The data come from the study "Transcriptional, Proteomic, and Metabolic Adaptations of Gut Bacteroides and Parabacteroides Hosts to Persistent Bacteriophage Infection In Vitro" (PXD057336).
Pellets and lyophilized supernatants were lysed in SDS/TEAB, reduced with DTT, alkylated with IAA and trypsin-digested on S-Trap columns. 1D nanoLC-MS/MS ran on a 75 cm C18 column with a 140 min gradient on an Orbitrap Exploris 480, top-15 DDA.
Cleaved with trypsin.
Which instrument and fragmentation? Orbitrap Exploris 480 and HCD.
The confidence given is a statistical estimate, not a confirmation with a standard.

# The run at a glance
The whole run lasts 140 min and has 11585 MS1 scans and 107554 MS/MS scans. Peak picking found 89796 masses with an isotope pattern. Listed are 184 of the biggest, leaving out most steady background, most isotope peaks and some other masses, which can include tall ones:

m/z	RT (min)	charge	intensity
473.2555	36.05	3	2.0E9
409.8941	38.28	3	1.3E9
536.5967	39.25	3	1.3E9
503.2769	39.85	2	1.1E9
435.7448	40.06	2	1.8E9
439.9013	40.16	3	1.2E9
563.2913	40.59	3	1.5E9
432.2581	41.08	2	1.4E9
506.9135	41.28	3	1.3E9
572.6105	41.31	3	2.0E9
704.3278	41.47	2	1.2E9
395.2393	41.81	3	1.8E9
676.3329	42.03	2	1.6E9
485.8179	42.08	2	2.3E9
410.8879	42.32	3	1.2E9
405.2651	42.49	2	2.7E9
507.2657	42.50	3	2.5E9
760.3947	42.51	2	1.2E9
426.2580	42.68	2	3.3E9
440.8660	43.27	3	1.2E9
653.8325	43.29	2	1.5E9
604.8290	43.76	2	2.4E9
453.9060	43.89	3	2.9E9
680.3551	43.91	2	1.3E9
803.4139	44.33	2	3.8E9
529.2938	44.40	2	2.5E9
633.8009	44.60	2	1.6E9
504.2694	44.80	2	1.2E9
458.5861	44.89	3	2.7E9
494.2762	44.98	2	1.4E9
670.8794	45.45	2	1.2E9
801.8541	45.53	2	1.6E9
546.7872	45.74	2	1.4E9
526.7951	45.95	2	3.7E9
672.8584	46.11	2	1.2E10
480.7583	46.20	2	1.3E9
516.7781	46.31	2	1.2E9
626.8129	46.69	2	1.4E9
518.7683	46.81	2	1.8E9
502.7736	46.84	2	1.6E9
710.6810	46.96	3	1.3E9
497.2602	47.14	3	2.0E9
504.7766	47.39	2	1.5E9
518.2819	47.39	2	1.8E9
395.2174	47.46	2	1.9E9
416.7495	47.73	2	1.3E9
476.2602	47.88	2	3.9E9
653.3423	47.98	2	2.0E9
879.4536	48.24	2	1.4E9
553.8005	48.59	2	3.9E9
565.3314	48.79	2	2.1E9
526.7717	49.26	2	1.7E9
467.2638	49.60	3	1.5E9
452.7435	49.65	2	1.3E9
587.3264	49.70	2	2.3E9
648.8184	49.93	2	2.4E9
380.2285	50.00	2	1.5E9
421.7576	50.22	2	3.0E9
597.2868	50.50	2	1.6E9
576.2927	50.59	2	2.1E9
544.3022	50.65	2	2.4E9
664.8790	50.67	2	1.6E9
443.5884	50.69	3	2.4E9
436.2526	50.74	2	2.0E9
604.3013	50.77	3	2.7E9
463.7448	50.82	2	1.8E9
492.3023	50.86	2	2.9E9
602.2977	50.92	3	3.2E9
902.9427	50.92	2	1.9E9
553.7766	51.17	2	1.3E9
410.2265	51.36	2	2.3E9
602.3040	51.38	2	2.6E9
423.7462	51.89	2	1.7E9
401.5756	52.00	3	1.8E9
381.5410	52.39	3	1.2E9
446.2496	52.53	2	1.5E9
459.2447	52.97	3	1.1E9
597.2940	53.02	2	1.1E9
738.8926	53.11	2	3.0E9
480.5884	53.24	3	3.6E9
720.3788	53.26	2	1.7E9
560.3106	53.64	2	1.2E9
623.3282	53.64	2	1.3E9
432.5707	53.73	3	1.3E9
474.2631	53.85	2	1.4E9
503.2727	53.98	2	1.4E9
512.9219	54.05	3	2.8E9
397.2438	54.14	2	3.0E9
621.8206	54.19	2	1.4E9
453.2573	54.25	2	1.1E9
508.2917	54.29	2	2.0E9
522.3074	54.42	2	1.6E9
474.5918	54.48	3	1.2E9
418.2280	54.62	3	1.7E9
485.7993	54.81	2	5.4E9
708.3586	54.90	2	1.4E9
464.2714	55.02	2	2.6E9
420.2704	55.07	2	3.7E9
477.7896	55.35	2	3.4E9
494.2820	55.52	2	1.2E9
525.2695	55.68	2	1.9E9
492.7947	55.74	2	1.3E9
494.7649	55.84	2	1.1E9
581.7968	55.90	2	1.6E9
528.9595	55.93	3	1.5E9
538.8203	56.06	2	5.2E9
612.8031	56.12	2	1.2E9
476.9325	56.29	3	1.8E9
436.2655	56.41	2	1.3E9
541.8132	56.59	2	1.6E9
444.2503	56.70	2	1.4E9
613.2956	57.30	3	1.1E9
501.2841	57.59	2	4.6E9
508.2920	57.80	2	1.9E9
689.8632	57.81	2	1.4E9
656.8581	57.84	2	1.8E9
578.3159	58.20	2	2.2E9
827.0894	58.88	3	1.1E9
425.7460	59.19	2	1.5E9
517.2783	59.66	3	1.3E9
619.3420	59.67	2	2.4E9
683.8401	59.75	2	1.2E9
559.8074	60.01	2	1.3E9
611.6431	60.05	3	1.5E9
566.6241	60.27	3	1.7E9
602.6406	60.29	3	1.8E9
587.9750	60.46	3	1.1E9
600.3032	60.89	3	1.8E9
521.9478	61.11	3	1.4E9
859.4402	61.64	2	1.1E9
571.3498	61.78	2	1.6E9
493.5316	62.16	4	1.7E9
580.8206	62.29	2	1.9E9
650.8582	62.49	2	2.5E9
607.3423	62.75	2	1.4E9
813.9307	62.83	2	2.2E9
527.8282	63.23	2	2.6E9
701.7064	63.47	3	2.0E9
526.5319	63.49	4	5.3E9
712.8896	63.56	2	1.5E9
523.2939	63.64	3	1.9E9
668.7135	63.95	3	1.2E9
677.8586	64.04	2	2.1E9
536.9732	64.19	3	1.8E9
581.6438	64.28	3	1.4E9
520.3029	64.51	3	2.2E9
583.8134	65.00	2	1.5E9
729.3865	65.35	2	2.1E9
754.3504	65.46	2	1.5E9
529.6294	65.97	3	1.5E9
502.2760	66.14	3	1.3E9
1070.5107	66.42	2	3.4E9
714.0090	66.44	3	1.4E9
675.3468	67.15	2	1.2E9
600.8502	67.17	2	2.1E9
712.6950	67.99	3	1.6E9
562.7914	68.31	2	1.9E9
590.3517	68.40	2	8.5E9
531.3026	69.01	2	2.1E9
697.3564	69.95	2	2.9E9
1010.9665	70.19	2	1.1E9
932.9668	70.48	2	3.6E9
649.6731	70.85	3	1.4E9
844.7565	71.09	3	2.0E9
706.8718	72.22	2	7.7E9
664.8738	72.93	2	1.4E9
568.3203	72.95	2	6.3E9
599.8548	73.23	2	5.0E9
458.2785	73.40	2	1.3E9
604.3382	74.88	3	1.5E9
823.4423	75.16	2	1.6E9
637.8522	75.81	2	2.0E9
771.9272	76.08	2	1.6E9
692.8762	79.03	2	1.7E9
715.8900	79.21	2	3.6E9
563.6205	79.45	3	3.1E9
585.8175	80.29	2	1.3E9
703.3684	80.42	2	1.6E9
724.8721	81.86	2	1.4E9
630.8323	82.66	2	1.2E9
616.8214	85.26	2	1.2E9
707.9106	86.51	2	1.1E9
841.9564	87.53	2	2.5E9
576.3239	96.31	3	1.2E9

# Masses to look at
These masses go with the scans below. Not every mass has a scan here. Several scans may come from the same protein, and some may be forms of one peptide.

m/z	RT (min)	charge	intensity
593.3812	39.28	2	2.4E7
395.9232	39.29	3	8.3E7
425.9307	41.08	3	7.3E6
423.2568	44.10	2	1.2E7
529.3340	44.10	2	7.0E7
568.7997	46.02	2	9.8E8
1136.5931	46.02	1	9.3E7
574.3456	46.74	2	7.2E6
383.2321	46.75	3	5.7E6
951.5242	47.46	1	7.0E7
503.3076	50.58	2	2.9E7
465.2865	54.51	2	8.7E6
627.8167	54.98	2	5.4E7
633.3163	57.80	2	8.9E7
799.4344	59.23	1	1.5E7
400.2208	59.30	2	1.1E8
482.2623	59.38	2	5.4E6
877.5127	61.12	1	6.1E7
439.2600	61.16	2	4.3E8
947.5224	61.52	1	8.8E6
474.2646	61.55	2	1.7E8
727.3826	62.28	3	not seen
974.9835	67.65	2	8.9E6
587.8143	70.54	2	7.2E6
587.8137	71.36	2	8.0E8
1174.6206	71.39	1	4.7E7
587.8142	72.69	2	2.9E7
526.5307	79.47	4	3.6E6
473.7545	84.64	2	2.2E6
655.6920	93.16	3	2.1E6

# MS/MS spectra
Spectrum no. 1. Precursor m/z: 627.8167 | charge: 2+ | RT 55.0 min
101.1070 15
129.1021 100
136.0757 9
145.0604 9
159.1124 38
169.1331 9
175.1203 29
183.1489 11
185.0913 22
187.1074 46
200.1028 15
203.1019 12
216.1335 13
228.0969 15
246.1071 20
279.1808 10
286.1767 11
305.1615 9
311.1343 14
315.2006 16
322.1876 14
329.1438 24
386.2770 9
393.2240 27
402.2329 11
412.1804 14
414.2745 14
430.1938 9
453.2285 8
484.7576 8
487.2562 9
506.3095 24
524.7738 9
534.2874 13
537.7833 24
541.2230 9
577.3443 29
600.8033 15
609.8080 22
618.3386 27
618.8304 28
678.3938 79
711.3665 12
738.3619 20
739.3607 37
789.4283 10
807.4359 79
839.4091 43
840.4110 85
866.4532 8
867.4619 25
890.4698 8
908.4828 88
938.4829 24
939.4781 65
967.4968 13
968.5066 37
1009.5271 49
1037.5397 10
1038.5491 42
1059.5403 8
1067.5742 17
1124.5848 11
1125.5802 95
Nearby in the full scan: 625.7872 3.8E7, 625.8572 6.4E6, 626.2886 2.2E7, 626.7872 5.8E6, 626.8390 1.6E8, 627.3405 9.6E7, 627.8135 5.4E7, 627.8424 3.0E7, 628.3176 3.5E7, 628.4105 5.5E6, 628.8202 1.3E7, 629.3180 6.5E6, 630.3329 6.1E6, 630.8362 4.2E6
Interpreted peaks: [(175.1203, "y1"), (322.1876, "y2"), (393.2240, "y3"), (506.3095, "y4"), (577.3443, "y5"), (678.3938, "y6"), (807.4359, "y7"), (908.4828, "y8"), (1009.5271, "y9"), (145.0604, "b2"), (246.1071, "b3"), (305.1615, "y2-NH3"), (789.4283, "y7-H2O"), (890.4698, "y8-H2O"), (228.0969, "b3-H2O"), (329.1438, "b4-H2O"), (430.1938, "b5-H2O"), (286.1767, "int. TAL")]
Best hit: SGTTTETALAFR
Confidence: confident, 99%
Runners-up: -
Protein: Glucose-6-phosphate isomerase (pgi, A0A3E4KYN7, Bacteroides intestinalis)
Probable co-eluting peptide: KSVVTGVEMFR/2 at m/z 626.84, with b2 216.1335, b3 315.2006, y3 453.2285, y6 738.3619, y7 839.4091, y9 1037.5397

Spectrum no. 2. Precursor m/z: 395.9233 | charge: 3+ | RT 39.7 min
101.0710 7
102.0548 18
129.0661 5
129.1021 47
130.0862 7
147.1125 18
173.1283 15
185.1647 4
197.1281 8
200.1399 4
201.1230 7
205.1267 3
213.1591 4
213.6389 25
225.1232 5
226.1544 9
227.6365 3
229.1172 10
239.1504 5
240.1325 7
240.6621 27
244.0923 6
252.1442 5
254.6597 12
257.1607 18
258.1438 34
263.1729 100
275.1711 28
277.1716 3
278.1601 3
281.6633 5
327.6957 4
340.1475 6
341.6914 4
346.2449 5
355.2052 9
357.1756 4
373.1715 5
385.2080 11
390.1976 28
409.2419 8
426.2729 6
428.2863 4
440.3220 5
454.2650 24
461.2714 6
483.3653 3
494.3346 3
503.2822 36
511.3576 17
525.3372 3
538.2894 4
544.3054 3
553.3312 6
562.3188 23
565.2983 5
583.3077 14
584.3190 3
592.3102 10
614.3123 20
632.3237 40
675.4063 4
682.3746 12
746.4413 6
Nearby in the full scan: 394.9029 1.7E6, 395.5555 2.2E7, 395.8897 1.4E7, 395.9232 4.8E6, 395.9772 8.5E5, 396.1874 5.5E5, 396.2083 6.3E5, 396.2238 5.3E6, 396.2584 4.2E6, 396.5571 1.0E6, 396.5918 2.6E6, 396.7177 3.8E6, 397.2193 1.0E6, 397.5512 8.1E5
Interpreted peaks: [(147.1125, "y1"), (346.2449, "y3"), (461.2714, "y4"), (562.3188, "y5"), (281.6633, "y5++"), (675.4063, "y6"), (746.4413, "y7"), (440.3220, "b4"), (511.3576, "b5"), (129.1021, "y1-H2O"), (130.0862, "y1-NH3"), (544.3054, "y5-H2O"), (494.3346, "b5-NH3"), (483.3653, "a5")]
Best hit: KVIVAITDAKK
Confidence: probable, 90%
Runners-up: -
Protein: Glucose-6-phosphate isomerase (pgi, A0A3E4KYN7, Bacteroides intestinalis)

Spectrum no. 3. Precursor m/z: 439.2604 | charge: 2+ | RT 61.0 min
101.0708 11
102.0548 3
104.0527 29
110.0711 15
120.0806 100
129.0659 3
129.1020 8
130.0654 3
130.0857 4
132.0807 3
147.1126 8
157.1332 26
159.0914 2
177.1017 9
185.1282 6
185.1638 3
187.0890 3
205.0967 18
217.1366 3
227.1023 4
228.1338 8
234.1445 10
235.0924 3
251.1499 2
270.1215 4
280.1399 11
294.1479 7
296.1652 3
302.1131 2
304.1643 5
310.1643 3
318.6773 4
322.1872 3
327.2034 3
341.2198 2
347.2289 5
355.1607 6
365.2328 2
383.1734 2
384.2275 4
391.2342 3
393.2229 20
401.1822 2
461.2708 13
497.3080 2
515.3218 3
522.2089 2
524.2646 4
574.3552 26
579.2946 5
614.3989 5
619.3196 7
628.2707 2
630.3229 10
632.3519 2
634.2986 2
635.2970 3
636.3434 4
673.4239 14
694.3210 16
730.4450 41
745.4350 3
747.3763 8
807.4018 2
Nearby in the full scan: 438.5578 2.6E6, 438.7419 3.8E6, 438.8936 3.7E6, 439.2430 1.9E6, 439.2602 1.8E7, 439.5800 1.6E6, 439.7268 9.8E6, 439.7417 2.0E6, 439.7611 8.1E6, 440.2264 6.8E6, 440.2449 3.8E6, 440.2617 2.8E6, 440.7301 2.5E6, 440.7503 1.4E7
Interpreted peaks: [(147.1126, "y1"), (234.1445, "y2"), (347.2289, "y3"), (461.2708, "y4"), (574.3552, "y5"), (673.4239, "y6"), (730.4450, "y7"), (205.0967, "b2"), (304.1643, "b3"), (129.1020, "y1-H2O"), (130.0857, "y1-NH3"), (187.0890, "b2-H2O"), (177.1017, "a2"), (228.1338, "int. IN"), (327.2034, "int. VIN"), (341.2198, "int. INI"), (120.0806, "imm(F)")]
Best hit: FGVINISK
Confidence: confident, 99%
Runners-up: -
Protein: Glucose-6-phosphate isomerase (pgi, A0A3E4KYN7, Bacteroides intestinalis)

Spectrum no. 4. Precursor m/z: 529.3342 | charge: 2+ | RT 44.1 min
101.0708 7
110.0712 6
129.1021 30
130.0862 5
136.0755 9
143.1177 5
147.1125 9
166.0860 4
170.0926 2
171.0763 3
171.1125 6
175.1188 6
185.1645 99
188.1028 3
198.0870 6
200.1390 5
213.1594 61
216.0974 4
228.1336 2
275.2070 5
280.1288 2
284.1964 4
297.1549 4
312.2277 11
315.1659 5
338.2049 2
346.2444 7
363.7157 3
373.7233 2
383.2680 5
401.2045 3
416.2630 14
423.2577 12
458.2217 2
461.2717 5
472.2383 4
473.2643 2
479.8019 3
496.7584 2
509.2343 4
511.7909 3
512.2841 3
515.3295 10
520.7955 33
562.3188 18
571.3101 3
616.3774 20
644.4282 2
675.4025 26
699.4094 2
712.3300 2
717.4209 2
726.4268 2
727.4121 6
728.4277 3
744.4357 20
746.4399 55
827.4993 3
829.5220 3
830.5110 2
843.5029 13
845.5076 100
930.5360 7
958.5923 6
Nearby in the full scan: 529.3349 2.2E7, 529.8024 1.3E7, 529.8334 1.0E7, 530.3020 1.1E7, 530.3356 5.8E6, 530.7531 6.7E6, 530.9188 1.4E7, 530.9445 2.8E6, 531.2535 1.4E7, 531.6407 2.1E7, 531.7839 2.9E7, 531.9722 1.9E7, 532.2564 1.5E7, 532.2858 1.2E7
Compared with scan 2, this peptide measures about 128.09 Da lighter. The peaks in common include that scan's y1, y3, y4, y5, y6 and y7. Moved by the same mass: that scan's b4 to 312.2277 (b3 here), b5 to 383.2680 (b4 here).
Interpreted peaks: [(147.1125, "y1"), (275.2070, "y2"), (346.2444, "y3"), (461.2717, "y4"), (562.3188, "y5"), (675.4025, "y6"), (338.2049, "y6++"), (746.4399, "y7"), (373.7233, "y7++"), (845.5076, "y8"), (423.2577, "y8++"), (958.5923, "y9"), (479.8019, "y9++"), (213.1594, "b2"), (312.2277, "b3"), (383.2680, "b4"), (129.1021, "y1-H2O"), (130.0862, "y1-NH3"), (728.4277, "y7-H2O"), (827.4993, "y8-H2O"), (185.1645, "a2"), (143.1177, "int. VA-CO"), (171.1125, "int. VA"), (200.1390, "int. AK"), (284.1964, "int. IVA"), (401.2045, "int. AITD")]
Best hit: VIVAITDAKK
Confidence: confident, 99%
Runners-up: -
Protein: Glucose-6-phosphate isomerase (pgi, A0A3E4KYN7, Bacteroides intestinalis)
Probable co-eluting peptide: QSVQTVGAIR/2 at m/z 529.80, with y1 175.1188, b2 216.0974, b3 315.1659, y4 416.2630, y5 515.3295, y6 616.3774, y7 744.4357, y8 843.5029, y9 930.5360

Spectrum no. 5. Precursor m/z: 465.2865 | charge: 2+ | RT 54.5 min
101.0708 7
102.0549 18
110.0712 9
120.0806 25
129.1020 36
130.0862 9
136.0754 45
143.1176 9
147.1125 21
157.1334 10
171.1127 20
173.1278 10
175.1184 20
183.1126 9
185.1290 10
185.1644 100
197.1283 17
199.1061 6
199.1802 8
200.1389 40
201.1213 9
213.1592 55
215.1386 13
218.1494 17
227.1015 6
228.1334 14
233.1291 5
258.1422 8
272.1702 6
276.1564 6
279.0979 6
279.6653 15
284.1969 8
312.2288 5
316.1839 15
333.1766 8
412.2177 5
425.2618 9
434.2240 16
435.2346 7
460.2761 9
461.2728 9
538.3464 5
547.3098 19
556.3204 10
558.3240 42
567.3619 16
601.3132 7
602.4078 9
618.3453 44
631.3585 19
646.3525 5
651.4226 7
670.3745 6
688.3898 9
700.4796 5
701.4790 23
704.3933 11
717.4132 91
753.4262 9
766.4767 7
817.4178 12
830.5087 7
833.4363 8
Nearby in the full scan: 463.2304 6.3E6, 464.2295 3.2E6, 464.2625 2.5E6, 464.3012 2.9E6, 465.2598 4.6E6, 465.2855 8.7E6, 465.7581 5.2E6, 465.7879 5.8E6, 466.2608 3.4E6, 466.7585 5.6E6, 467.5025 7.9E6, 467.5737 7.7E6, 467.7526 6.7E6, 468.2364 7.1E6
Compared with scan 4, the neutral mass is about 128.10 Da lighter. Shared peaks include that scan's b2, b3 and y1. Moved by the same mass: that scan's y3 to 218.1494 (y2 here), y4 to 333.1766 (y3 here), y5 to 434.2240 (y4 here), y6 to 547.3098 (y5 here), y7 to 618.3453 (y6 here).
Interpreted peaks: [(147.1125, "y1"), (218.1494, "y2"), (333.1766, "y3"), (434.2240, "y4"), (547.3098, "y5"), (618.3453, "y6"), (717.4132, "y7"), (213.1592, "b2"), (312.2288, "b3"), (129.1020, "y1-H2O"), (130.0862, "y1-NH3"), (200.1389, "y2-H2O"), (201.1213, "y2-NH3"), (601.3132, "y6-NH3"), (185.1644, "a2"), (284.1969, "int. IVA")]
Best hit: VIVAITDAK
Confidence: confident, 99%
Runners-up: -
Protein: Glucose-6-phosphate isomerase (pgi, A0A3E4KYN7, Bacteroides intestinalis)

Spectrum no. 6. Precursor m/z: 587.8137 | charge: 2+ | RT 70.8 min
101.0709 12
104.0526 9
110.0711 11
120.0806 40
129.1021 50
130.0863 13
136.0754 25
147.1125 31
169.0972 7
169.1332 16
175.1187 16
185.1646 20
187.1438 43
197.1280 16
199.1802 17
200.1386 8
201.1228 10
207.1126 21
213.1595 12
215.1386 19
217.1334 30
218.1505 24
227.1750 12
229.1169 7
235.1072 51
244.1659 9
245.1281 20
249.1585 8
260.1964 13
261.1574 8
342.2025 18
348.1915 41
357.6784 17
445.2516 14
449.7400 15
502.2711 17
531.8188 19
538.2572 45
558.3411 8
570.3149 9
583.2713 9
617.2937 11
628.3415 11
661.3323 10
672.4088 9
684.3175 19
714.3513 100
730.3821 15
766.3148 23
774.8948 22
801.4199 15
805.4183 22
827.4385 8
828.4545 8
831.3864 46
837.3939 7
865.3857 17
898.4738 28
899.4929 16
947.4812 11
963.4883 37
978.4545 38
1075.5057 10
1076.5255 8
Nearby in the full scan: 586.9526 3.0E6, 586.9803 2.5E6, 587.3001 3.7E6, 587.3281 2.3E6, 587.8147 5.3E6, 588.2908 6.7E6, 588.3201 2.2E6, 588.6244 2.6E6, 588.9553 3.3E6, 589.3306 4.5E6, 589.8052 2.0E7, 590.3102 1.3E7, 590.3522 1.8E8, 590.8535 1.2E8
Interpreted peaks: [(175.1187, "y1"), (502.2711, "y5"), (617.2937, "y6"), (714.3513, "y7"), (357.6784, "y7++"), (827.4385, "y8"), (235.1072, "b2"), (348.1915, "b3"), (207.1126, "a2"), (120.0806, "imm(F)")]
Best hit: SFIIPDNVGGR
Confidence: probable, 90%
Runners-up: -
Protein: Glucose-6-phosphate isomerase (pgi, A0A3E4KYN7, Bacteroides intestinalis)
Probable co-eluting peptide: VPFFTSYDAK/2 at m/z 587.79, with y1 147.1125, b2 197.1280, y2 218.1505, y5 583.2713, y6 684.3175, y7 831.3864, y8 978.4545, y9 1075.5057

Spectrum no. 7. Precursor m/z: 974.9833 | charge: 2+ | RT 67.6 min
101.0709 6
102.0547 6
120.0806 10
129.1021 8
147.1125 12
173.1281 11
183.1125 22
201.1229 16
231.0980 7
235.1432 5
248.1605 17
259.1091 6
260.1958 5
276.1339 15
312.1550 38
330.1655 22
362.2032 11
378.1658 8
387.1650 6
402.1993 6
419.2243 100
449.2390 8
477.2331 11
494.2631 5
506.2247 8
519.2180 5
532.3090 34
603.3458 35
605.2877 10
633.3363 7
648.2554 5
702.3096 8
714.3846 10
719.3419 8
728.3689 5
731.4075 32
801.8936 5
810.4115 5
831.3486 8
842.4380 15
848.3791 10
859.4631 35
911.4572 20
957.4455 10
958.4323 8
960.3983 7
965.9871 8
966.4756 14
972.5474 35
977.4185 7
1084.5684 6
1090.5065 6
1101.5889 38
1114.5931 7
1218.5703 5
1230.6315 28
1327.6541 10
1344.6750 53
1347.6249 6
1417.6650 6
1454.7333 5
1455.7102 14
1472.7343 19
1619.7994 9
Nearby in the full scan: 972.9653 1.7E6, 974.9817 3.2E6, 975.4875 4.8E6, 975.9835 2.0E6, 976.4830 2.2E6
Interpreted peaks: [(147.1125, "y1"), (248.1605, "y2"), (362.2032, "y3"), (419.2243, "y4"), (532.3090, "y5"), (603.3458, "y6"), (731.4075, "y7"), (859.4631, "y8"), (972.5474, "y9"), (1101.5889, "y10"), (1230.6315, "y11"), (1344.6750, "y12"), (1472.7343, "y13"), (1619.7994, "y14"), (810.4115, "y14++"), (201.1229, "b2"), (330.1655, "b3"), (477.2331, "b4"), (605.2877, "b5"), (719.3419, "b6"), (848.3791, "b7"), (977.4185, "b8"), (1090.5065, "b9"), (1218.5703, "b10"), (1417.6650, "b12"), (129.1021, "y1-H2O"), (402.1993, "y4-NH3"), (714.3846, "y7-NH3"), (842.4380, "y8-NH3"), (1084.5684, "y10-NH3"), (1327.6541, "y12-NH3"), (1454.7333, "y13-H2O"), (1455.7102, "y13-NH3"), (801.8936, "y14-NH3++"), (183.1125, "b2-H2O"), (312.1550, "b3-H2O"), (702.3096, "b6-NH3"), (831.3486, "b7-NH3"), (960.3983, "b8-NH3"), (173.1281, "a2"), (449.2390, "a4"), (965.9871, "parent-H2O++"), (966.4756, "parent-NH3++"), (231.0980, "int. TE"), (276.1339, "int. FQ"), (378.1658, "int. TEF"), (506.2247, "int. TEFQ"), (519.2180, "int. EFQN"), (101.0709, "imm(Q)"), (102.0547, "imm(E)"), (120.0806, "imm(F)")]
Best hit: VTEFQNEELQQAIGNTK
Confidence: confident, 99%
Runners-up: -
Protein: Ferric uptake regulation protein (EAJ06_07875, A0A3E4KQQ2, Bacteroides intestinalis)

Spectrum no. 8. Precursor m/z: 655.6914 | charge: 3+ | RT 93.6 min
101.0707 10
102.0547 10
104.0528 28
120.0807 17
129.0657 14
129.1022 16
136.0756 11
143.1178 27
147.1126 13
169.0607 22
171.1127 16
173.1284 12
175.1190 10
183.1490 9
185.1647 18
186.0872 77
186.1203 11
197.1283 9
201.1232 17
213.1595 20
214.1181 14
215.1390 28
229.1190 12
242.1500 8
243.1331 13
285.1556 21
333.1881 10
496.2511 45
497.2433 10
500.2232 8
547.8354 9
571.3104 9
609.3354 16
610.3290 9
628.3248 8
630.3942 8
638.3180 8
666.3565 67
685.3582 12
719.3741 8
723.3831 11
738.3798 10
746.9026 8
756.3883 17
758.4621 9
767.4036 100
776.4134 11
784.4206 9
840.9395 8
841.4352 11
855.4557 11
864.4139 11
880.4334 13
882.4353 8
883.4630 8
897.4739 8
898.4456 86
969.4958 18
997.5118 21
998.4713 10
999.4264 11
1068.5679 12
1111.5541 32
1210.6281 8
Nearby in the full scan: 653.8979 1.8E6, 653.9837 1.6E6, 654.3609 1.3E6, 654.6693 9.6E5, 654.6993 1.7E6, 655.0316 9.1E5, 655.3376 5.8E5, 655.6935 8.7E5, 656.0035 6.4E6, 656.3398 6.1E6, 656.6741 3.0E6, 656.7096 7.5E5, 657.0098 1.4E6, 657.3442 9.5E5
Interpreted peaks: [(147.1126, "y1"), (776.4134, "y13++"), (840.9395, "y14++"), (897.4739, "y15++"), (171.1127, "b2"), (129.1022, "y1-H2O"), (767.4036, "y13-H2O++"), (143.1178, "a2"), (101.0707, "imm(Q)"), (102.0547, "imm(E)"), (120.0807, "imm(F)"), (841.4352, "y14++ isotope")]
Best hit: AVIEALSNSFTWLQEKK at M+1
Confidence: possible, 50%
Runners-up: -
Protein: Glucose-6-phosphate isomerase (pgi, A0A3E4KYN7, Bacteroides intestinalis), if the peptide is right

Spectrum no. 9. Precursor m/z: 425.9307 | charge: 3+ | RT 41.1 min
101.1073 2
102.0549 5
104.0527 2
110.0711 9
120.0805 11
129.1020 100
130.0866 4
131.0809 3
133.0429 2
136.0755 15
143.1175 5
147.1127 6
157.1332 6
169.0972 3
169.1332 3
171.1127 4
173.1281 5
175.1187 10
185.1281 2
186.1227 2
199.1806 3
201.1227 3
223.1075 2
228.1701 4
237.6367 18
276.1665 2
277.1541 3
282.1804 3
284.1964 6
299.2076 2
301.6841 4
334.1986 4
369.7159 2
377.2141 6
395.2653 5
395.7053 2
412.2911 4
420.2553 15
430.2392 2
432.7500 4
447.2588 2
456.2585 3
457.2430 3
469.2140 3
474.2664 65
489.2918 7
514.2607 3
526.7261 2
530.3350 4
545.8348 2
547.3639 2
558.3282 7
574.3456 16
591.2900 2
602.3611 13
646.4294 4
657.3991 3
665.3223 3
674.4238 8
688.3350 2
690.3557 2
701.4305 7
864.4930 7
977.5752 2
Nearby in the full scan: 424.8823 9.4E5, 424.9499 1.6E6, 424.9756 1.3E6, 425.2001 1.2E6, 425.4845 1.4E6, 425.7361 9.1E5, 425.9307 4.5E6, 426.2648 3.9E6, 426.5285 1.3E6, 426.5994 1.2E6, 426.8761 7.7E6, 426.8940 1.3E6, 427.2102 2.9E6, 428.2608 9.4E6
Interpreted peaks: [(175.1187, "y1"), (276.1665, "y2"), (377.2141, "y3"), (474.2664, "y4"), (237.6367, "y4++"), (602.3611, "y5"), (301.6841, "y5++"), (701.4305, "y6"), (864.4930, "y7"), (432.7500, "y7++"), (977.5752, "y8"), (489.2918, "y8++"), (545.8348, "y9++"), (574.3456, "y10++"), (186.1227, "b2"), (299.2076, "b3"), (412.2911, "b4"), (674.4238, "b6"), (456.2585, "y4-H2O"), (457.2430, "y4-NH3"), (169.0972, "b2-NH3"), (282.1804, "b3-NH3"), (395.2653, "b4-NH3"), (558.3282, "b5-NH3"), (657.3991, "b6-NH3"), (101.1073, "a1"), (646.4294, "a6"), (420.2553, "parent-NH3+++"), (143.1175, "int. GI-CO"), (171.1127, "int. GI"), (228.1701, "int. VK"), (277.1541, "int. LY"), (284.1964, "int. GIL"), (447.2588, "int. GILY"), (136.0755, "imm(Y)")]
Best hit: KGILYVKPTTR
Confidence: confident, 99%
Runners-up: -
Protein: Uncharacterized protein (ERS852511_03332, A0A174RE93, Bacteroides thetaiotaomicron)

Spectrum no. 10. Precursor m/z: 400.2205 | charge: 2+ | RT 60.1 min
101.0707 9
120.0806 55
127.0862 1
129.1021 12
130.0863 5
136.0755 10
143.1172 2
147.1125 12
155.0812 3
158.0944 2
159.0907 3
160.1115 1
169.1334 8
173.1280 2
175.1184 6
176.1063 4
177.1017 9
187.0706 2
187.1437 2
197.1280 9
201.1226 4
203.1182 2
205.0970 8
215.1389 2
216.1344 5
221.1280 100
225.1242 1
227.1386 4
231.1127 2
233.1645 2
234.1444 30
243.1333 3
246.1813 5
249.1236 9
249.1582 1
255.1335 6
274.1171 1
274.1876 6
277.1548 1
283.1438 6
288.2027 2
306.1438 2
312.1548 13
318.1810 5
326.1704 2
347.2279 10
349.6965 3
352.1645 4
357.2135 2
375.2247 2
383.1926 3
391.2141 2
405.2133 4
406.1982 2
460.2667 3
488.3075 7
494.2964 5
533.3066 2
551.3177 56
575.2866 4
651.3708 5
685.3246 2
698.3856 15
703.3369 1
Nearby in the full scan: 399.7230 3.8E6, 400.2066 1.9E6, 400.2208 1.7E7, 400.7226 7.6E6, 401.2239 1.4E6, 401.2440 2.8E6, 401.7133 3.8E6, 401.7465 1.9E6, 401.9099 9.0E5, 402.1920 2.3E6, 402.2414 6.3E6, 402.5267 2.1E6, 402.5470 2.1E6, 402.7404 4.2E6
Interpreted peaks: [(147.1125, "y1"), (234.1444, "y2"), (347.2279, "y3"), (494.2964, "y4"), (551.3177, "y5"), (698.3856, "y6"), (349.6965, "y6++"), (249.1236, "b2"), (306.1438, "b3"), (129.1021, "y1-H2O"), (130.0863, "y1-NH3"), (216.1344, "y2-H2O"), (533.3066, "y5-H2O"), (231.1127, "b2-H2O"), (221.1280, "a2"), (391.2141, "parent-H2O++"), (173.1280, "int. IS-CO"), (177.1017, "int. FG-CO"), (201.1226, "int. IS"), (205.0970, "int. FG"), (318.1810, "int. GFI"), (352.1645, "int. FGF"), (405.2133, "int. GFIS"), (120.0806, "imm(F)")]
Best hit: TFGFISK
Confidence: confident, 99%
Runners-up: -
Protein: Glucose-6-phosphate isomerase (pgi, A0A3E4KYN7, Bacteroides intestinalis)

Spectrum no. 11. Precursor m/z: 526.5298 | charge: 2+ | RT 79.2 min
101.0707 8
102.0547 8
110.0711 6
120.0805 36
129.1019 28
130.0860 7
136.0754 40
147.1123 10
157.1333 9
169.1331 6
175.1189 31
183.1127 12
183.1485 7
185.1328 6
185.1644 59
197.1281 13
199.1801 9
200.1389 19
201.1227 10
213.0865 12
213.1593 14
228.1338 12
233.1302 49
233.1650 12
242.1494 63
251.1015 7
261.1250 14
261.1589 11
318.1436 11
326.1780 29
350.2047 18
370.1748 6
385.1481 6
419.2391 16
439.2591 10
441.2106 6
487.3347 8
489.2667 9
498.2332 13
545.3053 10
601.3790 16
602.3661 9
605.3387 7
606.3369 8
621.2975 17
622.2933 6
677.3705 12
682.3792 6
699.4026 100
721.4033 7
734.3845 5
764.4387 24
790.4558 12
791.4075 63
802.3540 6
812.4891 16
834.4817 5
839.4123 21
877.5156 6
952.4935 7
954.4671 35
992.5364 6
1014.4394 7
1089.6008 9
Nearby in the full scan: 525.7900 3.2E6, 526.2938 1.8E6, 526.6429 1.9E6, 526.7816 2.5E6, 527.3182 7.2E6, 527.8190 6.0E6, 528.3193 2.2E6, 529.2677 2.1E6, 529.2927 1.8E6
Interpreted peaks: no ion series assigned
Best hit: unidentified

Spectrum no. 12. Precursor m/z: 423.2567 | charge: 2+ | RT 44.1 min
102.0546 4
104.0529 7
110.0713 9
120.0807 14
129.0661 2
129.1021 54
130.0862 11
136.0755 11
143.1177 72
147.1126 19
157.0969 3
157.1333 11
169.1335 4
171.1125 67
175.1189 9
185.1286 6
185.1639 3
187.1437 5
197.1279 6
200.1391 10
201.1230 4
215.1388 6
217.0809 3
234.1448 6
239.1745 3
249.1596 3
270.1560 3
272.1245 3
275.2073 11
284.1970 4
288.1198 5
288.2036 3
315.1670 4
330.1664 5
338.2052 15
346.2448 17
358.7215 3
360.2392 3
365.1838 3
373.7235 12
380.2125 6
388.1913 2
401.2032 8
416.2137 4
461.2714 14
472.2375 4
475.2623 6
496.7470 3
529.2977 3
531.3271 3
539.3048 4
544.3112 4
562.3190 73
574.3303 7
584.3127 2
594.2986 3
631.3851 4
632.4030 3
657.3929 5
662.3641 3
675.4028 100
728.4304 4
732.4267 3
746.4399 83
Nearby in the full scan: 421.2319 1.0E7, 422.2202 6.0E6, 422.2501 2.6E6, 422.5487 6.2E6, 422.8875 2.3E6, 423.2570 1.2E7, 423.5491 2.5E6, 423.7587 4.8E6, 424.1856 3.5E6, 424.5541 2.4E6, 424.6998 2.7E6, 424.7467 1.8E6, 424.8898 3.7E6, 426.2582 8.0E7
Compared with scan 4, this peptide measures about 212.15 Da lighter. The two peak together, so the shorter may have broken off the longer in the ion source. Recurring here: that scan's y2, y3, y4, y5, y6, y6++, y7 and y7++. Shifted by that mass: scan 4's b4 to 171.1125 (b2 here).
Interpreted peaks: [(147.1126, "y1"), (275.2073, "y2"), (346.2448, "y3"), (461.2714, "y4"), (562.3190, "y5"), (675.4028, "y6"), (338.2052, "y6++"), (746.4399, "y7"), (373.7235, "y7++"), (171.1125, "b2"), (284.1970, "b3"), (129.1021, "y1-H2O"), (130.0862, "y1-NH3"), (544.3112, "y5-H2O"), (657.3929, "y6-H2O"), (728.4304, "y7-H2O"), (143.1177, "a2"), (157.1333, "int. AI-CO"), (185.1286, "int. AI"), (187.1437, "int. IT-CO"), (197.1279, "int. IT-H2O"), (200.1391, "int. AK"), (215.1388, "int. IT"), (217.0809, "int. TD"), (288.1198, "int. TDA"), (315.1670, "int. DAK"), (330.1664, "int. ITD"), (401.2032, "int. AITD"), (416.2137, "int. TDAK")]
Best hit: VAITDAKK
Confidence: confident, 99%
Runners-up: -
Protein: Glucose-6-phosphate isomerase (pgi, A0A3E4KYN7, Bacteroides intestinalis)

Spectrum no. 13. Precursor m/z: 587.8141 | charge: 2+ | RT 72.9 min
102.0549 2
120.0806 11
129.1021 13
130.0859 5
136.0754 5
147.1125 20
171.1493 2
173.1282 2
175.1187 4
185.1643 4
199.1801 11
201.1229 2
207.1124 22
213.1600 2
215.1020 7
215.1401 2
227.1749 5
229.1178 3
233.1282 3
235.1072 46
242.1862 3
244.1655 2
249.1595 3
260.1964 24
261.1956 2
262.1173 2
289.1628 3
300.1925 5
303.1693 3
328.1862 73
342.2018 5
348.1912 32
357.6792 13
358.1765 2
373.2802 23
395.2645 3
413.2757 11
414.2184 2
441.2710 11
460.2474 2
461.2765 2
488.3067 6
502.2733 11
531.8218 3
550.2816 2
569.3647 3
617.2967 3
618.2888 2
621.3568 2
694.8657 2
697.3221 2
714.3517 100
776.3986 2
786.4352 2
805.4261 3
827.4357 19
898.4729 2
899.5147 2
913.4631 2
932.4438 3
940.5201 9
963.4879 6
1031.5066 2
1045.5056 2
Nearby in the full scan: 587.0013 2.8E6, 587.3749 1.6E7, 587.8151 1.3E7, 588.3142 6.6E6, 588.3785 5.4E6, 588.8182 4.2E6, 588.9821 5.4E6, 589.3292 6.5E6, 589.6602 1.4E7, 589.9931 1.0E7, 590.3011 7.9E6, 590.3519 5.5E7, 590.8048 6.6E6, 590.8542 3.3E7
The same precursor as scan 6, but 2 min later. Recurring here: scan 6's b2, b3, y1, y5, y6, y7, y7++ and y8.
Interpreted peaks: [(175.1187, "y1"), (289.1628, "y3"), (502.2733, "y5"), (617.2967, "y6"), (714.3517, "y7"), (357.6792, "y7++"), (827.4357, "y8"), (414.2184, "y8++"), (940.5201, "y9"), (235.1072, "b2"), (348.1912, "b3"), (461.2765, "b4"), (697.3221, "y7-NH3"), (207.1124, "a2"), (199.1801, "int. II-CO"), (227.1749, "int. II"), (120.0806, "imm(F)")]
Best hit: SFIIPDNVGGR
Confidence: probable, 95%
Runners-up: -
Protein: Glucose-6-phosphate isomerase (pgi, A0A3E4KYN7, Bacteroides intestinalis)

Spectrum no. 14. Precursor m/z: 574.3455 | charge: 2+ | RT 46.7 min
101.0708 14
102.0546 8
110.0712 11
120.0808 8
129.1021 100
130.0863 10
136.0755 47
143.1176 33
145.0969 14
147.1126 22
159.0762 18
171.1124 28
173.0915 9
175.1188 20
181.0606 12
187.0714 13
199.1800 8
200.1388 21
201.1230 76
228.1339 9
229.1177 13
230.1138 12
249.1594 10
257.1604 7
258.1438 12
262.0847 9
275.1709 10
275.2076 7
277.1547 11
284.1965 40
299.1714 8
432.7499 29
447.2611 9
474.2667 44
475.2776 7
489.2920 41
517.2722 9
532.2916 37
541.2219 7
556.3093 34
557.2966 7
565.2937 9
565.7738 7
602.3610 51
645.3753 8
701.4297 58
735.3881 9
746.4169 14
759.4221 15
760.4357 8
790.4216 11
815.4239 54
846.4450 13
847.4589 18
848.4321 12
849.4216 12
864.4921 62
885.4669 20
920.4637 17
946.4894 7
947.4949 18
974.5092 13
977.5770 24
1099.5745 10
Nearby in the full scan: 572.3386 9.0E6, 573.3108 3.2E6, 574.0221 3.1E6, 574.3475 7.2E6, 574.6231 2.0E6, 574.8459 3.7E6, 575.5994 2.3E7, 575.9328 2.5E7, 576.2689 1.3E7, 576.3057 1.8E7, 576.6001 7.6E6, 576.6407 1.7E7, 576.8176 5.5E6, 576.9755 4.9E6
Against scan 9, this peptide measures about 128.09 Da lighter. Recurring here: scan 9's y1, y4, y5, y6, y7, y7++, y8 and y8++. Shifted by that mass: that scan's b3 to 171.1124 (b2 here), b4 to 284.1965 (b3 here).
Interpreted peaks: [(175.1188, "y1"), (474.2667, "y4"), (602.3610, "y5"), (701.4297, "y6"), (864.4921, "y7"), (432.7499, "y7++"), (977.5770, "y8"), (489.2920, "y8++"), (171.1124, "b2"), (284.1965, "b3"), (447.2611, "b4"), (847.4589, "y7-NH3"), (143.1176, "a2"), (136.0755, "imm(Y)")]
Best hit: GILYVKPTTR
Confidence: confident, 99%
Runners-up: -
Protein: Uncharacterized protein (ERS852511_03332, A0A174RE93, Bacteroides thetaiotaomicron)

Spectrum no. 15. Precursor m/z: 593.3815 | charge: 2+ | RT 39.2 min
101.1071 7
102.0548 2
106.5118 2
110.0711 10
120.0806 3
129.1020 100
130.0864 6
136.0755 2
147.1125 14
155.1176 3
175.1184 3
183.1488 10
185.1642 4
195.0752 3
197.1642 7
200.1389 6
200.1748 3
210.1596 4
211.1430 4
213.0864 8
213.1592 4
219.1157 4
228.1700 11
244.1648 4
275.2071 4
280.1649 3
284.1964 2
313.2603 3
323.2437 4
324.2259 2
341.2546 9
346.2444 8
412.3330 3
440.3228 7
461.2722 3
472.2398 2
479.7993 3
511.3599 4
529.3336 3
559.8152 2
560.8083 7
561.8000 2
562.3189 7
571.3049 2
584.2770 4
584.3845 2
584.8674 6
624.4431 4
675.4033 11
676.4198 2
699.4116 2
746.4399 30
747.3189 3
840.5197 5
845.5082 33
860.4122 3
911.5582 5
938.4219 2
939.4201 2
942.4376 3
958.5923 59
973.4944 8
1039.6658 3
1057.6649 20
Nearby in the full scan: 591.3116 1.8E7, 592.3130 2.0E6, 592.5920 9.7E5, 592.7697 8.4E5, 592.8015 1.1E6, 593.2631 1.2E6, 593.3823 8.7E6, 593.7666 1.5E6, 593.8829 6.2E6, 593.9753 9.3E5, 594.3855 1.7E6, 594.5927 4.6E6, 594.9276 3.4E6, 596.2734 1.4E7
The same neutral mass as scan 2, at another charge and at about the same time. Shared peaks include scan 2's b4, b5, y1, y3, y4, y5, y6 and y7.
Interpreted peaks: [(147.1125, "y1"), (275.2071, "y2"), (346.2444, "y3"), (461.2722, "y4"), (562.3189, "y5"), (675.4033, "y6"), (746.4399, "y7"), (845.5082, "y8"), (958.5923, "y9"), (479.7993, "y9++"), (1057.6649, "y10"), (529.3336, "y10++"), (228.1700, "b2"), (341.2546, "b3"), (440.3228, "b4"), (511.3599, "b5"), (624.4431, "b6"), (840.5197, "b8"), (911.5582, "b9"), (129.1020, "y1-H2O"), (130.0864, "y1-NH3"), (210.1596, "b2-H2O"), (211.1430, "b2-NH3"), (323.2437, "b3-H2O"), (324.2259, "b3-NH3"), (101.1071, "a1"), (200.1748, "a2"), (313.2603, "a3"), (584.8674, "parent-NH3++"), (185.1642, "int. VI-CO"), (200.1389, "int. AK"), (213.1592, "int. VI"), (284.1964, "int. IVA")]
Best hit: KVIVAITDAKK
Confidence: confident, 99%
Runners-up: -
Protein: Glucose-6-phosphate isomerase (pgi, A0A3E4KYN7, Bacteroides intestinalis)

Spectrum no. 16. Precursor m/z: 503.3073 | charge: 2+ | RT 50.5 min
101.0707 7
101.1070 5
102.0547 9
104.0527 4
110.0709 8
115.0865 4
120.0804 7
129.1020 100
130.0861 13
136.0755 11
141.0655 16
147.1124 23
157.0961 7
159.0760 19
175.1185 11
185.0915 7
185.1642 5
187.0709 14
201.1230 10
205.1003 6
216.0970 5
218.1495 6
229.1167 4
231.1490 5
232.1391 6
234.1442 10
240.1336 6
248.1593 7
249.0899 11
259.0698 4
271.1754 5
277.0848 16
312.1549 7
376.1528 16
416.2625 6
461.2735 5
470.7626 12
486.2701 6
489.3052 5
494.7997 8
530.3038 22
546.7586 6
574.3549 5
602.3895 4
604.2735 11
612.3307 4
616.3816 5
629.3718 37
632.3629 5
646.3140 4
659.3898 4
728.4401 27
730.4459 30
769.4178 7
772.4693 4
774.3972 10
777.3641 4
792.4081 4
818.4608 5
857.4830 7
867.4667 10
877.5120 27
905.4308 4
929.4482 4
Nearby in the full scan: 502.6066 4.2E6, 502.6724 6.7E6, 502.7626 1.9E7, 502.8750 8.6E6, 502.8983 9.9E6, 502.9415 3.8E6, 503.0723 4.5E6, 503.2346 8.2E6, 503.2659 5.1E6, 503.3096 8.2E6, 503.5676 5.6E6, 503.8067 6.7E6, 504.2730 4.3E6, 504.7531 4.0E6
Compared with scan 3, the neutral mass is about 128.09 Da heavier. Recurring here: that scan's y1, y2, y4, y5 and y7.
Interpreted peaks: [(147.1124, "y1"), (234.1442, "y2"), (461.2735, "y4"), (574.3549, "y5"), (730.4459, "y7"), (877.5120, "y8"), (659.3898, "b6"), (772.4693, "b7"), (129.1020, "y1-H2O"), (130.0861, "y1-NH3"), (101.1070, "a1"), (120.0804, "imm(F)")]
Best hit: KFGVINISK
Confidence: confident, 99%
Runners-up: -
Protein: Glucose-6-phosphate isomerase (pgi, A0A3E4KYN7, Bacteroides intestinalis)
Probable co-eluting peptide: M(ox)EVVNALGR/2 at m/z 502.76, with y1 175.1185, y2 232.1391, b2 277.0848, b3 376.1528, y4 416.2625, y5 530.3038, y6 629.3718, y7 728.4401, y8 857.4830

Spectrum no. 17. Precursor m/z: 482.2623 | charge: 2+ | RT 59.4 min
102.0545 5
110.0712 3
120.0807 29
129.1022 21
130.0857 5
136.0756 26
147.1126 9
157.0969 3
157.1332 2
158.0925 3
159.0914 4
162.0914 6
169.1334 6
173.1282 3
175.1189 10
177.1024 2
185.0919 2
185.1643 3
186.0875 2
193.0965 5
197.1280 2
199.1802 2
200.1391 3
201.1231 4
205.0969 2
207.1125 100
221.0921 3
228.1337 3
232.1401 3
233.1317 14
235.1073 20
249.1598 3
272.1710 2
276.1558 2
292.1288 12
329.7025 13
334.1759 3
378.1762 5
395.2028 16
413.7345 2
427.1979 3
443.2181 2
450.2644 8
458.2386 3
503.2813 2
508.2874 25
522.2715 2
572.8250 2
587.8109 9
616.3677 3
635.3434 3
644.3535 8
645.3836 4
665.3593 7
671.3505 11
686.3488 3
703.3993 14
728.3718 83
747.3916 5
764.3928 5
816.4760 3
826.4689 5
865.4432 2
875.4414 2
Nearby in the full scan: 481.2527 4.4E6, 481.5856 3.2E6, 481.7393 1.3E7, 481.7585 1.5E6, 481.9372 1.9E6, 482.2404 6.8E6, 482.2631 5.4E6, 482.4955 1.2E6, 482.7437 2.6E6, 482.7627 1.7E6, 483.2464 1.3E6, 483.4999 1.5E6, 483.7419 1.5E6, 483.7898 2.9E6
Interpreted peaks: [(147.1126, "y1"), (276.1558, "y2"), (503.2813, "y4"), (616.3677, "y5"), (703.3993, "y6"), (816.4760, "y7"), (129.1022, "y1-H2O"), (130.0857, "y1-NH3"), (197.1280, "b2-CH4SO"), (671.3505, "b6-NH3"), (233.1317, "a2"), (450.2644, "parent-CH4SO++"), (102.0545, "imm(E)")]
Best hit: M(ox)ISLNIEK
Confidence: probable, 90%
Runners-up: -
Protein: Glucose-6-phosphate isomerase (pgi, A0A3E4KYN7, Bacteroides intestinalis)
Probable co-eluting peptide: SFGYIYGR/2 at m/z 481.74, with y1 175.1189, y2 232.1401, b2 235.1073, b3 292.1288, y3 395.2028, y4 508.2874, y6 728.3718, y7 875.4414

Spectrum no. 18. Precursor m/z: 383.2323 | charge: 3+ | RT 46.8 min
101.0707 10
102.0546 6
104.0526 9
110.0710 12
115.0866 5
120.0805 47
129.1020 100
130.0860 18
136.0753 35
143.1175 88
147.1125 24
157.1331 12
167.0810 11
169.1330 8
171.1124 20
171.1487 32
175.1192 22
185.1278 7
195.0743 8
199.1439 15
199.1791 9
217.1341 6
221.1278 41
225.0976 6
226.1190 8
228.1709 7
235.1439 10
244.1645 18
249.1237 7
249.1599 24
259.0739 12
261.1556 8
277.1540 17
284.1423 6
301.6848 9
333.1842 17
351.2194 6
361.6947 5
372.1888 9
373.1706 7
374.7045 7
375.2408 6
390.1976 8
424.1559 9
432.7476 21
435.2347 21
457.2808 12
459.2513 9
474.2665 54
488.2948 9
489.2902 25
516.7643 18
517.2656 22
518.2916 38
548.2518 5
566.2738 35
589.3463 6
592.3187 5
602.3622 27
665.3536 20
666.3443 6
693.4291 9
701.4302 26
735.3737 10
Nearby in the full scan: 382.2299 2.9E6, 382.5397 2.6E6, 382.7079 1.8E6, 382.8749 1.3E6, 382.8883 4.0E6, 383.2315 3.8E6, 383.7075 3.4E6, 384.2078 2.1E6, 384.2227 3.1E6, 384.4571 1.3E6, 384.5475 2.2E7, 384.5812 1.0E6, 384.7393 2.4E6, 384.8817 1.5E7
The same neutral mass as scan 14, in a different charge state and at about the same time. Shared peaks include that scan's b2, y1, y4, y5, y6, y7++ and y8++.
Interpreted peaks: [(175.1192, "y1"), (474.2665, "y4"), (602.3622, "y5"), (301.6848, "y5++"), (701.4302, "y6"), (351.2194, "y6++"), (432.7476, "y7++"), (489.2902, "y8++"), (171.1124, "b2"), (143.1175, "a2"), (136.0753, "imm(Y)")]
Best hit: GILYVKPTTR
Confidence: confident, 99%
Runners-up: -
Protein: Uncharacterized protein (ERS852511_03332, A0A174RE93, Bacteroides thetaiotaomicron)

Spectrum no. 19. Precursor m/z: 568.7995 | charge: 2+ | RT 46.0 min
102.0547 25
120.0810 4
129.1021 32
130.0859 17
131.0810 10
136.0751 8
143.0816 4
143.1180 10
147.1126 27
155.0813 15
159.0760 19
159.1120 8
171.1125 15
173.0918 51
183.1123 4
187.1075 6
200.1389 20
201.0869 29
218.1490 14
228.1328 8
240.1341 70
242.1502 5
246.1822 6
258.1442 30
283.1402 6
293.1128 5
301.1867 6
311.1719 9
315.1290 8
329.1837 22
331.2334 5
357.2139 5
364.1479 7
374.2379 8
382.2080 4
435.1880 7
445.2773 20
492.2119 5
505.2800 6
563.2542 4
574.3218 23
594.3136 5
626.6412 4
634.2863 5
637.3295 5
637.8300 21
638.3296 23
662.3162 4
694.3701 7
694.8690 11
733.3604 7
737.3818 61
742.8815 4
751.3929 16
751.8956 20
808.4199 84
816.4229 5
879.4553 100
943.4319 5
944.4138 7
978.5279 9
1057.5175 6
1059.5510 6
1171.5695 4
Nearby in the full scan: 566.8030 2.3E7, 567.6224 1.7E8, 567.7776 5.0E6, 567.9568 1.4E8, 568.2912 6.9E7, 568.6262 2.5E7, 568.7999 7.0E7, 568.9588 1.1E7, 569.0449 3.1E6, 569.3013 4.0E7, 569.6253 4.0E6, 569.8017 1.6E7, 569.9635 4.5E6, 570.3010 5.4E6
Interpreted peaks: [(147.1126, "y1"), (246.1822, "y2"), (374.2379, "y3"), (445.2773, "y4"), (574.3218, "y5"), (737.3818, "y6"), (808.4199, "y7"), (879.4553, "y8"), (978.5279, "y9"), (159.0760, "b2"), (258.1442, "b3"), (329.1837, "b4"), (129.1021, "y1-H2O"), (130.0859, "y1-NH3"), (357.2139, "y3-NH3"), (240.1341, "b3-H2O"), (311.1719, "b4-H2O"), (382.2080, "b5-H2O"), (131.0810, "a2"), (301.1867, "a4"), (143.0816, "int. AA"), (143.1180, "int. VA-CO"), (159.1120, "int. SV-CO"), (171.1125, "int. VA"), (173.0918, "int. EA-CO"), (187.1075, "int. SV"), (200.1389, "int. QV-CO"), (201.0869, "int. EA"), (228.1328, "int. QV"), (242.1502, "int. VAA"), (293.1128, "int. YE"), (364.1479, "int. AYE"), (435.1880, "int. AAYE"), (492.2119, "int. YEAQ"), (102.0547, "imm(E)"), (136.0751, "imm(Y)")]
Best hit: ASVAAYEAQVK
Confidence: confident, 99%
Runners-up: -
Protein: Glucose-6-phosphate isomerase (pgi, A0A3E4KYN7, Bacteroides intestinalis)

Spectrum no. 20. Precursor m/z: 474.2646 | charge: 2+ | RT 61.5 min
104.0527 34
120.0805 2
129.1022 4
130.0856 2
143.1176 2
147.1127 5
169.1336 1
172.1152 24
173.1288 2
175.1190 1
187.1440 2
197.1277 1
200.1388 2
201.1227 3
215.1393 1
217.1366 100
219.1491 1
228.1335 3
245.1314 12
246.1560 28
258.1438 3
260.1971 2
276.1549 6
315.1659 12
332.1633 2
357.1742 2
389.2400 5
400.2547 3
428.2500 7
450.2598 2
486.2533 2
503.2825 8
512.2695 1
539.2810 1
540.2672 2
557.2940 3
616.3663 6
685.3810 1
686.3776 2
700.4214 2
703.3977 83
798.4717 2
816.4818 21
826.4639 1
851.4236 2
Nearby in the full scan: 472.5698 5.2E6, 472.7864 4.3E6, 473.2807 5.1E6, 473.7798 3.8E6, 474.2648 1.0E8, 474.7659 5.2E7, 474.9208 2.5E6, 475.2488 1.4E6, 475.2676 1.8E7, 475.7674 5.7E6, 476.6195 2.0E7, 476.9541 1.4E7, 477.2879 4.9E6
Against scan 17, this peptide measures about 16.00 Da lighter. Shared peaks include scan 17's y1, y2, y4, y5, y6 and y7.
Interpreted peaks: [(147.1127, "y1"), (276.1549, "y2"), (389.2400, "y3"), (503.2825, "y4"), (616.3663, "y5"), (703.3977, "y6"), (816.4818, "y7"), (245.1314, "b2"), (332.1633, "b3"), (129.1022, "y1-H2O"), (130.0856, "y1-NH3"), (258.1438, "y2-H2O"), (486.2533, "y4-NH3"), (685.3810, "y6-H2O"), (686.3776, "y6-NH3"), (798.4717, "y7-H2O"), (217.1366, "a2"), (173.1288, "int. IS-CO"), (200.1388, "int. LN-CO"), (201.1227, "int. IS"), (228.1335, "int. LN"), (315.1659, "int. SLN"), (357.1742, "int. NIE"), (428.2500, "int. ISLN"), (104.0527, "imm(M)")]
Best hit: MISLNIEK
Confidence: confident, 99%
Runners-up: -
Protein: Glucose-6-phosphate isomerase (pgi, A0A3E4KYN7, Bacteroides intestinalis)

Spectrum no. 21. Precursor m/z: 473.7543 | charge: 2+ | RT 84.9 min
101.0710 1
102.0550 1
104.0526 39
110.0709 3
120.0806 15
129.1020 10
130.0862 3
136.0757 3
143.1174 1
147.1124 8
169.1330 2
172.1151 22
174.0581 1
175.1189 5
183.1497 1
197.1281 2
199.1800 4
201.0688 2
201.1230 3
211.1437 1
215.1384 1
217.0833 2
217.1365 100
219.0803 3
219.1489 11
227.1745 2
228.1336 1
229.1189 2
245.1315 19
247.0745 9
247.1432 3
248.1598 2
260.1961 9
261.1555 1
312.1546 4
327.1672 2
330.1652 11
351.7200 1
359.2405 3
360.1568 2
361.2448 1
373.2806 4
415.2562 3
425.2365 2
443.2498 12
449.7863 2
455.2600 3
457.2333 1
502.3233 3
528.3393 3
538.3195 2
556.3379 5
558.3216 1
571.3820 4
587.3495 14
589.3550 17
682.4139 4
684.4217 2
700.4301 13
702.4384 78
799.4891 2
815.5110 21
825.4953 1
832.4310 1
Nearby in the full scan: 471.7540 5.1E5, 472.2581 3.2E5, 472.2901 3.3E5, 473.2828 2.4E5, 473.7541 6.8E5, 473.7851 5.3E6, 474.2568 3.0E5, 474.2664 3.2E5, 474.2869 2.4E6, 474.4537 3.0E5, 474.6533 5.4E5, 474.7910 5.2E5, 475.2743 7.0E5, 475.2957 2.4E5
Interpreted peaks: [(175.1189, "y1"), (359.2405, "y3"), (587.3495, "y5"), (700.4301, "y6"), (247.0745, "b2"), (360.1568, "b3"), (457.2333, "y4-NH3"), (682.4139, "y6-H2O"), (219.0803, "a2"), (104.0526, "imm(M)")]
Best hit: MDILDIAR
Confidence: unlikely, 30%
Runners-up: MDILDLAR (unlikely, 30%)
I/L variants: identical fragment masses.
Protein: Phosphoglycerate mutase family protein (HMPREF2531_05230, A0A139KNB9, Bacteroides intestinalis), if the peptide is right
Probable co-eluting peptide: MILSELLK/2 at m/z 473.78, with y1 147.1124, b2 245.1315, y2 260.1961, y3 373.2806, y4 502.3233, y5 589.3550, y6 702.4384

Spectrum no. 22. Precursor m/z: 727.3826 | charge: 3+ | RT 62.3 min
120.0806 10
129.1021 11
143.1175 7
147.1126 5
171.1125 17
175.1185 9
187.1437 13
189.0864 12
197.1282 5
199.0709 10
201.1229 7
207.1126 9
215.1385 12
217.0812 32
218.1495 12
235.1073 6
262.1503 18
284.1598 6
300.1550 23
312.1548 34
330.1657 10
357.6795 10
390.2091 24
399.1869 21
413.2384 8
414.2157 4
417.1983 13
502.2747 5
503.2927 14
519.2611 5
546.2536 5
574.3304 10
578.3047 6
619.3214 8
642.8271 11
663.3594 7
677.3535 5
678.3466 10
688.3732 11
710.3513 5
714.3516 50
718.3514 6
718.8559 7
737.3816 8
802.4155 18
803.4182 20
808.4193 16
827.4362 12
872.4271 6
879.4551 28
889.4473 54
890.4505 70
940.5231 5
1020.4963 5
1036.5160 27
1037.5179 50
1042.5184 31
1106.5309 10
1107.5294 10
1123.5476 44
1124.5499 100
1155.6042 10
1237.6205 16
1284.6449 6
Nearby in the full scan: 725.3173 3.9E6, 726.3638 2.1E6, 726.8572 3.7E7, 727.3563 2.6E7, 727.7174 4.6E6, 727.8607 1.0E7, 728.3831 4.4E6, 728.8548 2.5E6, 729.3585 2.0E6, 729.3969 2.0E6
Relative to scan 13, the neutral mass is about 1005.51 Da heavier. Recurring here: that scan's y1, y5, y7, y7++, y8 and y9.
Interpreted peaks: [(175.1185, "y1"), (502.2747, "y5"), (714.3516, "y7"), (357.6795, "y7++"), (827.4362, "y8"), (940.5231, "y9"), (215.1385, "b2"), (677.3535, "b12++"), (197.1282, "b2-H2O"), (187.1437, "a2"), (120.0806, "imm(F)")]
Best hit: ITADKEGYKSFIIPDNVGGR
Confidence: likely, 75%
Runners-up: VTADKEGYKTFIIPDNVGGR (unlikely, 15%)
Another sequence also explains some of the peaks.
Protein: Glucose-6-phosphate isomerase (pgi, A0A3E4KYN7, Bacteroides intestinalis), if the peptide is right
Probable co-eluting peptide: DTISFSNNAIQSR/2 at m/z 726.86, with b2 217.0812, y2 262.1503, b3 330.1657, y3 390.2091, b4 417.1983, y4 503.2927, y5 574.3304, y6 688.3732, y7 802.4155, y8 889.4473, y9 1036.5160, y10 1123.5476

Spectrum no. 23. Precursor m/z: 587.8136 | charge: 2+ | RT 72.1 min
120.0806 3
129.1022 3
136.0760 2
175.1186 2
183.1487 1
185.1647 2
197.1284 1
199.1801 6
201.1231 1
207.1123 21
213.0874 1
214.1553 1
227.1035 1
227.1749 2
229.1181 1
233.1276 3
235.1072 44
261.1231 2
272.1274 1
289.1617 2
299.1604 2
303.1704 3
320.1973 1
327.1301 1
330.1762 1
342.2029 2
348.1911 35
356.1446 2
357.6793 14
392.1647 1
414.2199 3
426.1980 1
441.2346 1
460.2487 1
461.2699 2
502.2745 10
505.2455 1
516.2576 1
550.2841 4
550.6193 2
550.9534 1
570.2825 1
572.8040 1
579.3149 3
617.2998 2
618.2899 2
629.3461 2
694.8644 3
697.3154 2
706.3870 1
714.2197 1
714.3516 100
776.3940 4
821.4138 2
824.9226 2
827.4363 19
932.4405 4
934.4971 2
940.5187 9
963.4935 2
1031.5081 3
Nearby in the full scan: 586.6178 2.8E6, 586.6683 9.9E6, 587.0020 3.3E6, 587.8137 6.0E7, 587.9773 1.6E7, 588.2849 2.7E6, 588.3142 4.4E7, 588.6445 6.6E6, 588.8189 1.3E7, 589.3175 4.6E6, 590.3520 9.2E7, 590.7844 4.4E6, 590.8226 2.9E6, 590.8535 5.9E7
Same precursor as scan 6. Recurring here: that scan's b2, b3, y1, y5, y6, y7, y7++ and y8.
Interpreted peaks: [(175.1186, "y1"), (289.1617, "y3"), (502.2745, "y5"), (617.2998, "y6"), (714.3516, "y7"), (357.6793, "y7++"), (827.4363, "y8"), (414.2199, "y8++"), (940.5187, "y9"), (235.1072, "b2"), (348.1911, "b3"), (461.2699, "b4"), (207.1123, "a2"), (320.1973, "a3"), (199.1801, "int. II-CO"), (213.0874, "int. PD"), (227.1749, "int. II"), (327.1301, "int. PDN"), (426.1980, "int. PDNV"), (120.0806, "imm(F)")]
Best hit: SFIIPDNVGGR
Confidence: probable, 95%
Runners-up: -
Protein: Glucose-6-phosphate isomerase (pgi, A0A3E4KYN7, Bacteroides intestinalis)

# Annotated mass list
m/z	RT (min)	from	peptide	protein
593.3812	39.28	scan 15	KVIVAITDAKK	pgi
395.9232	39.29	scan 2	KVIVAITDAKK	pgi
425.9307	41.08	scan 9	KGILYVKPTTR	Uncharacterized protein (A0A174RE93)
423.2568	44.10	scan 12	VAITDAKK	pgi
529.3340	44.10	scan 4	VIVAITDAKK	pgi
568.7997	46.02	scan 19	ASVAAYEAQVK	pgi
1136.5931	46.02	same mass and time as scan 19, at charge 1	ASVAAYEAQVK	pgi
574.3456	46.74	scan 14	GILYVKPTTR	Uncharacterized protein (A0A174RE93)
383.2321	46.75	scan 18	GILYVKPTTR	Uncharacterized protein (A0A174RE93)
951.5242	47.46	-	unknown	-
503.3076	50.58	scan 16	KFGVINISK	pgi
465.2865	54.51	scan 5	VIVAITDAK	pgi
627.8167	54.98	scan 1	SGTTTETALAFR	pgi
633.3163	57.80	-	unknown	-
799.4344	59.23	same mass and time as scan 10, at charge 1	TFGFISK	pgi
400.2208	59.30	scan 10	TFGFISK	pgi
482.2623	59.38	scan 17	M(ox)ISLNIEK	pgi
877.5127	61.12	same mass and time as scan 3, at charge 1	FGVINISK	pgi
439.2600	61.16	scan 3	FGVINISK	pgi
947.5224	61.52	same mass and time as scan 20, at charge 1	MISLNIEK	pgi
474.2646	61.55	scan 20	MISLNIEK	pgi
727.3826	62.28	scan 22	ITADKEGYKSFIIPDNVGGR (uncertain)	pgi, if the peptide is right
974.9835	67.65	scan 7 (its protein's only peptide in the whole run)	VTEFQNEELQQAIGNTK	Ferric uptake regulation protein (A0A3E4KQQ2) (rests on one peptide)
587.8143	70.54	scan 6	SFIIPDNVGGR	pgi
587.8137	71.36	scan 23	SFIIPDNVGGR	pgi
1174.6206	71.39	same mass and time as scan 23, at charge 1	SFIIPDNVGGR	pgi
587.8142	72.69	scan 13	SFIIPDNVGGR	pgi
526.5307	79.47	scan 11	unknown	-
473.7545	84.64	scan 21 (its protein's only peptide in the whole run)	MDILDIAR (only a guess)	Phosphoglycerate mutase family protein (A0A139KNB9), if the peptide is right (rests on one peptide)
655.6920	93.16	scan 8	AVIEALSNSFTWLQEKK at M+1 (only a guess)	pgi, if the peptide is right

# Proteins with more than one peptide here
- Scans 1, 2, 3, 4, 5, 6, 10, 12, 13, 15, 16, 17, 19, 20 and 23: 11 peptides of Glucose-6-phosphate isomerase (pgi, A0A3E4KYN7, Bacteroides intestinalis). These scans cover residues 1-26, 132-152, 169-179 and 193-203 of its 445 residues. Scans 8 and 22 may belong here too.
- Scans 9, 14 and 18: 2 peptides of Uncharacterized protein (ERS852511_03332, A0A174RE93, Bacteroides thetaiotaomicron). These scans cover residues 67-77 of its 86 residues.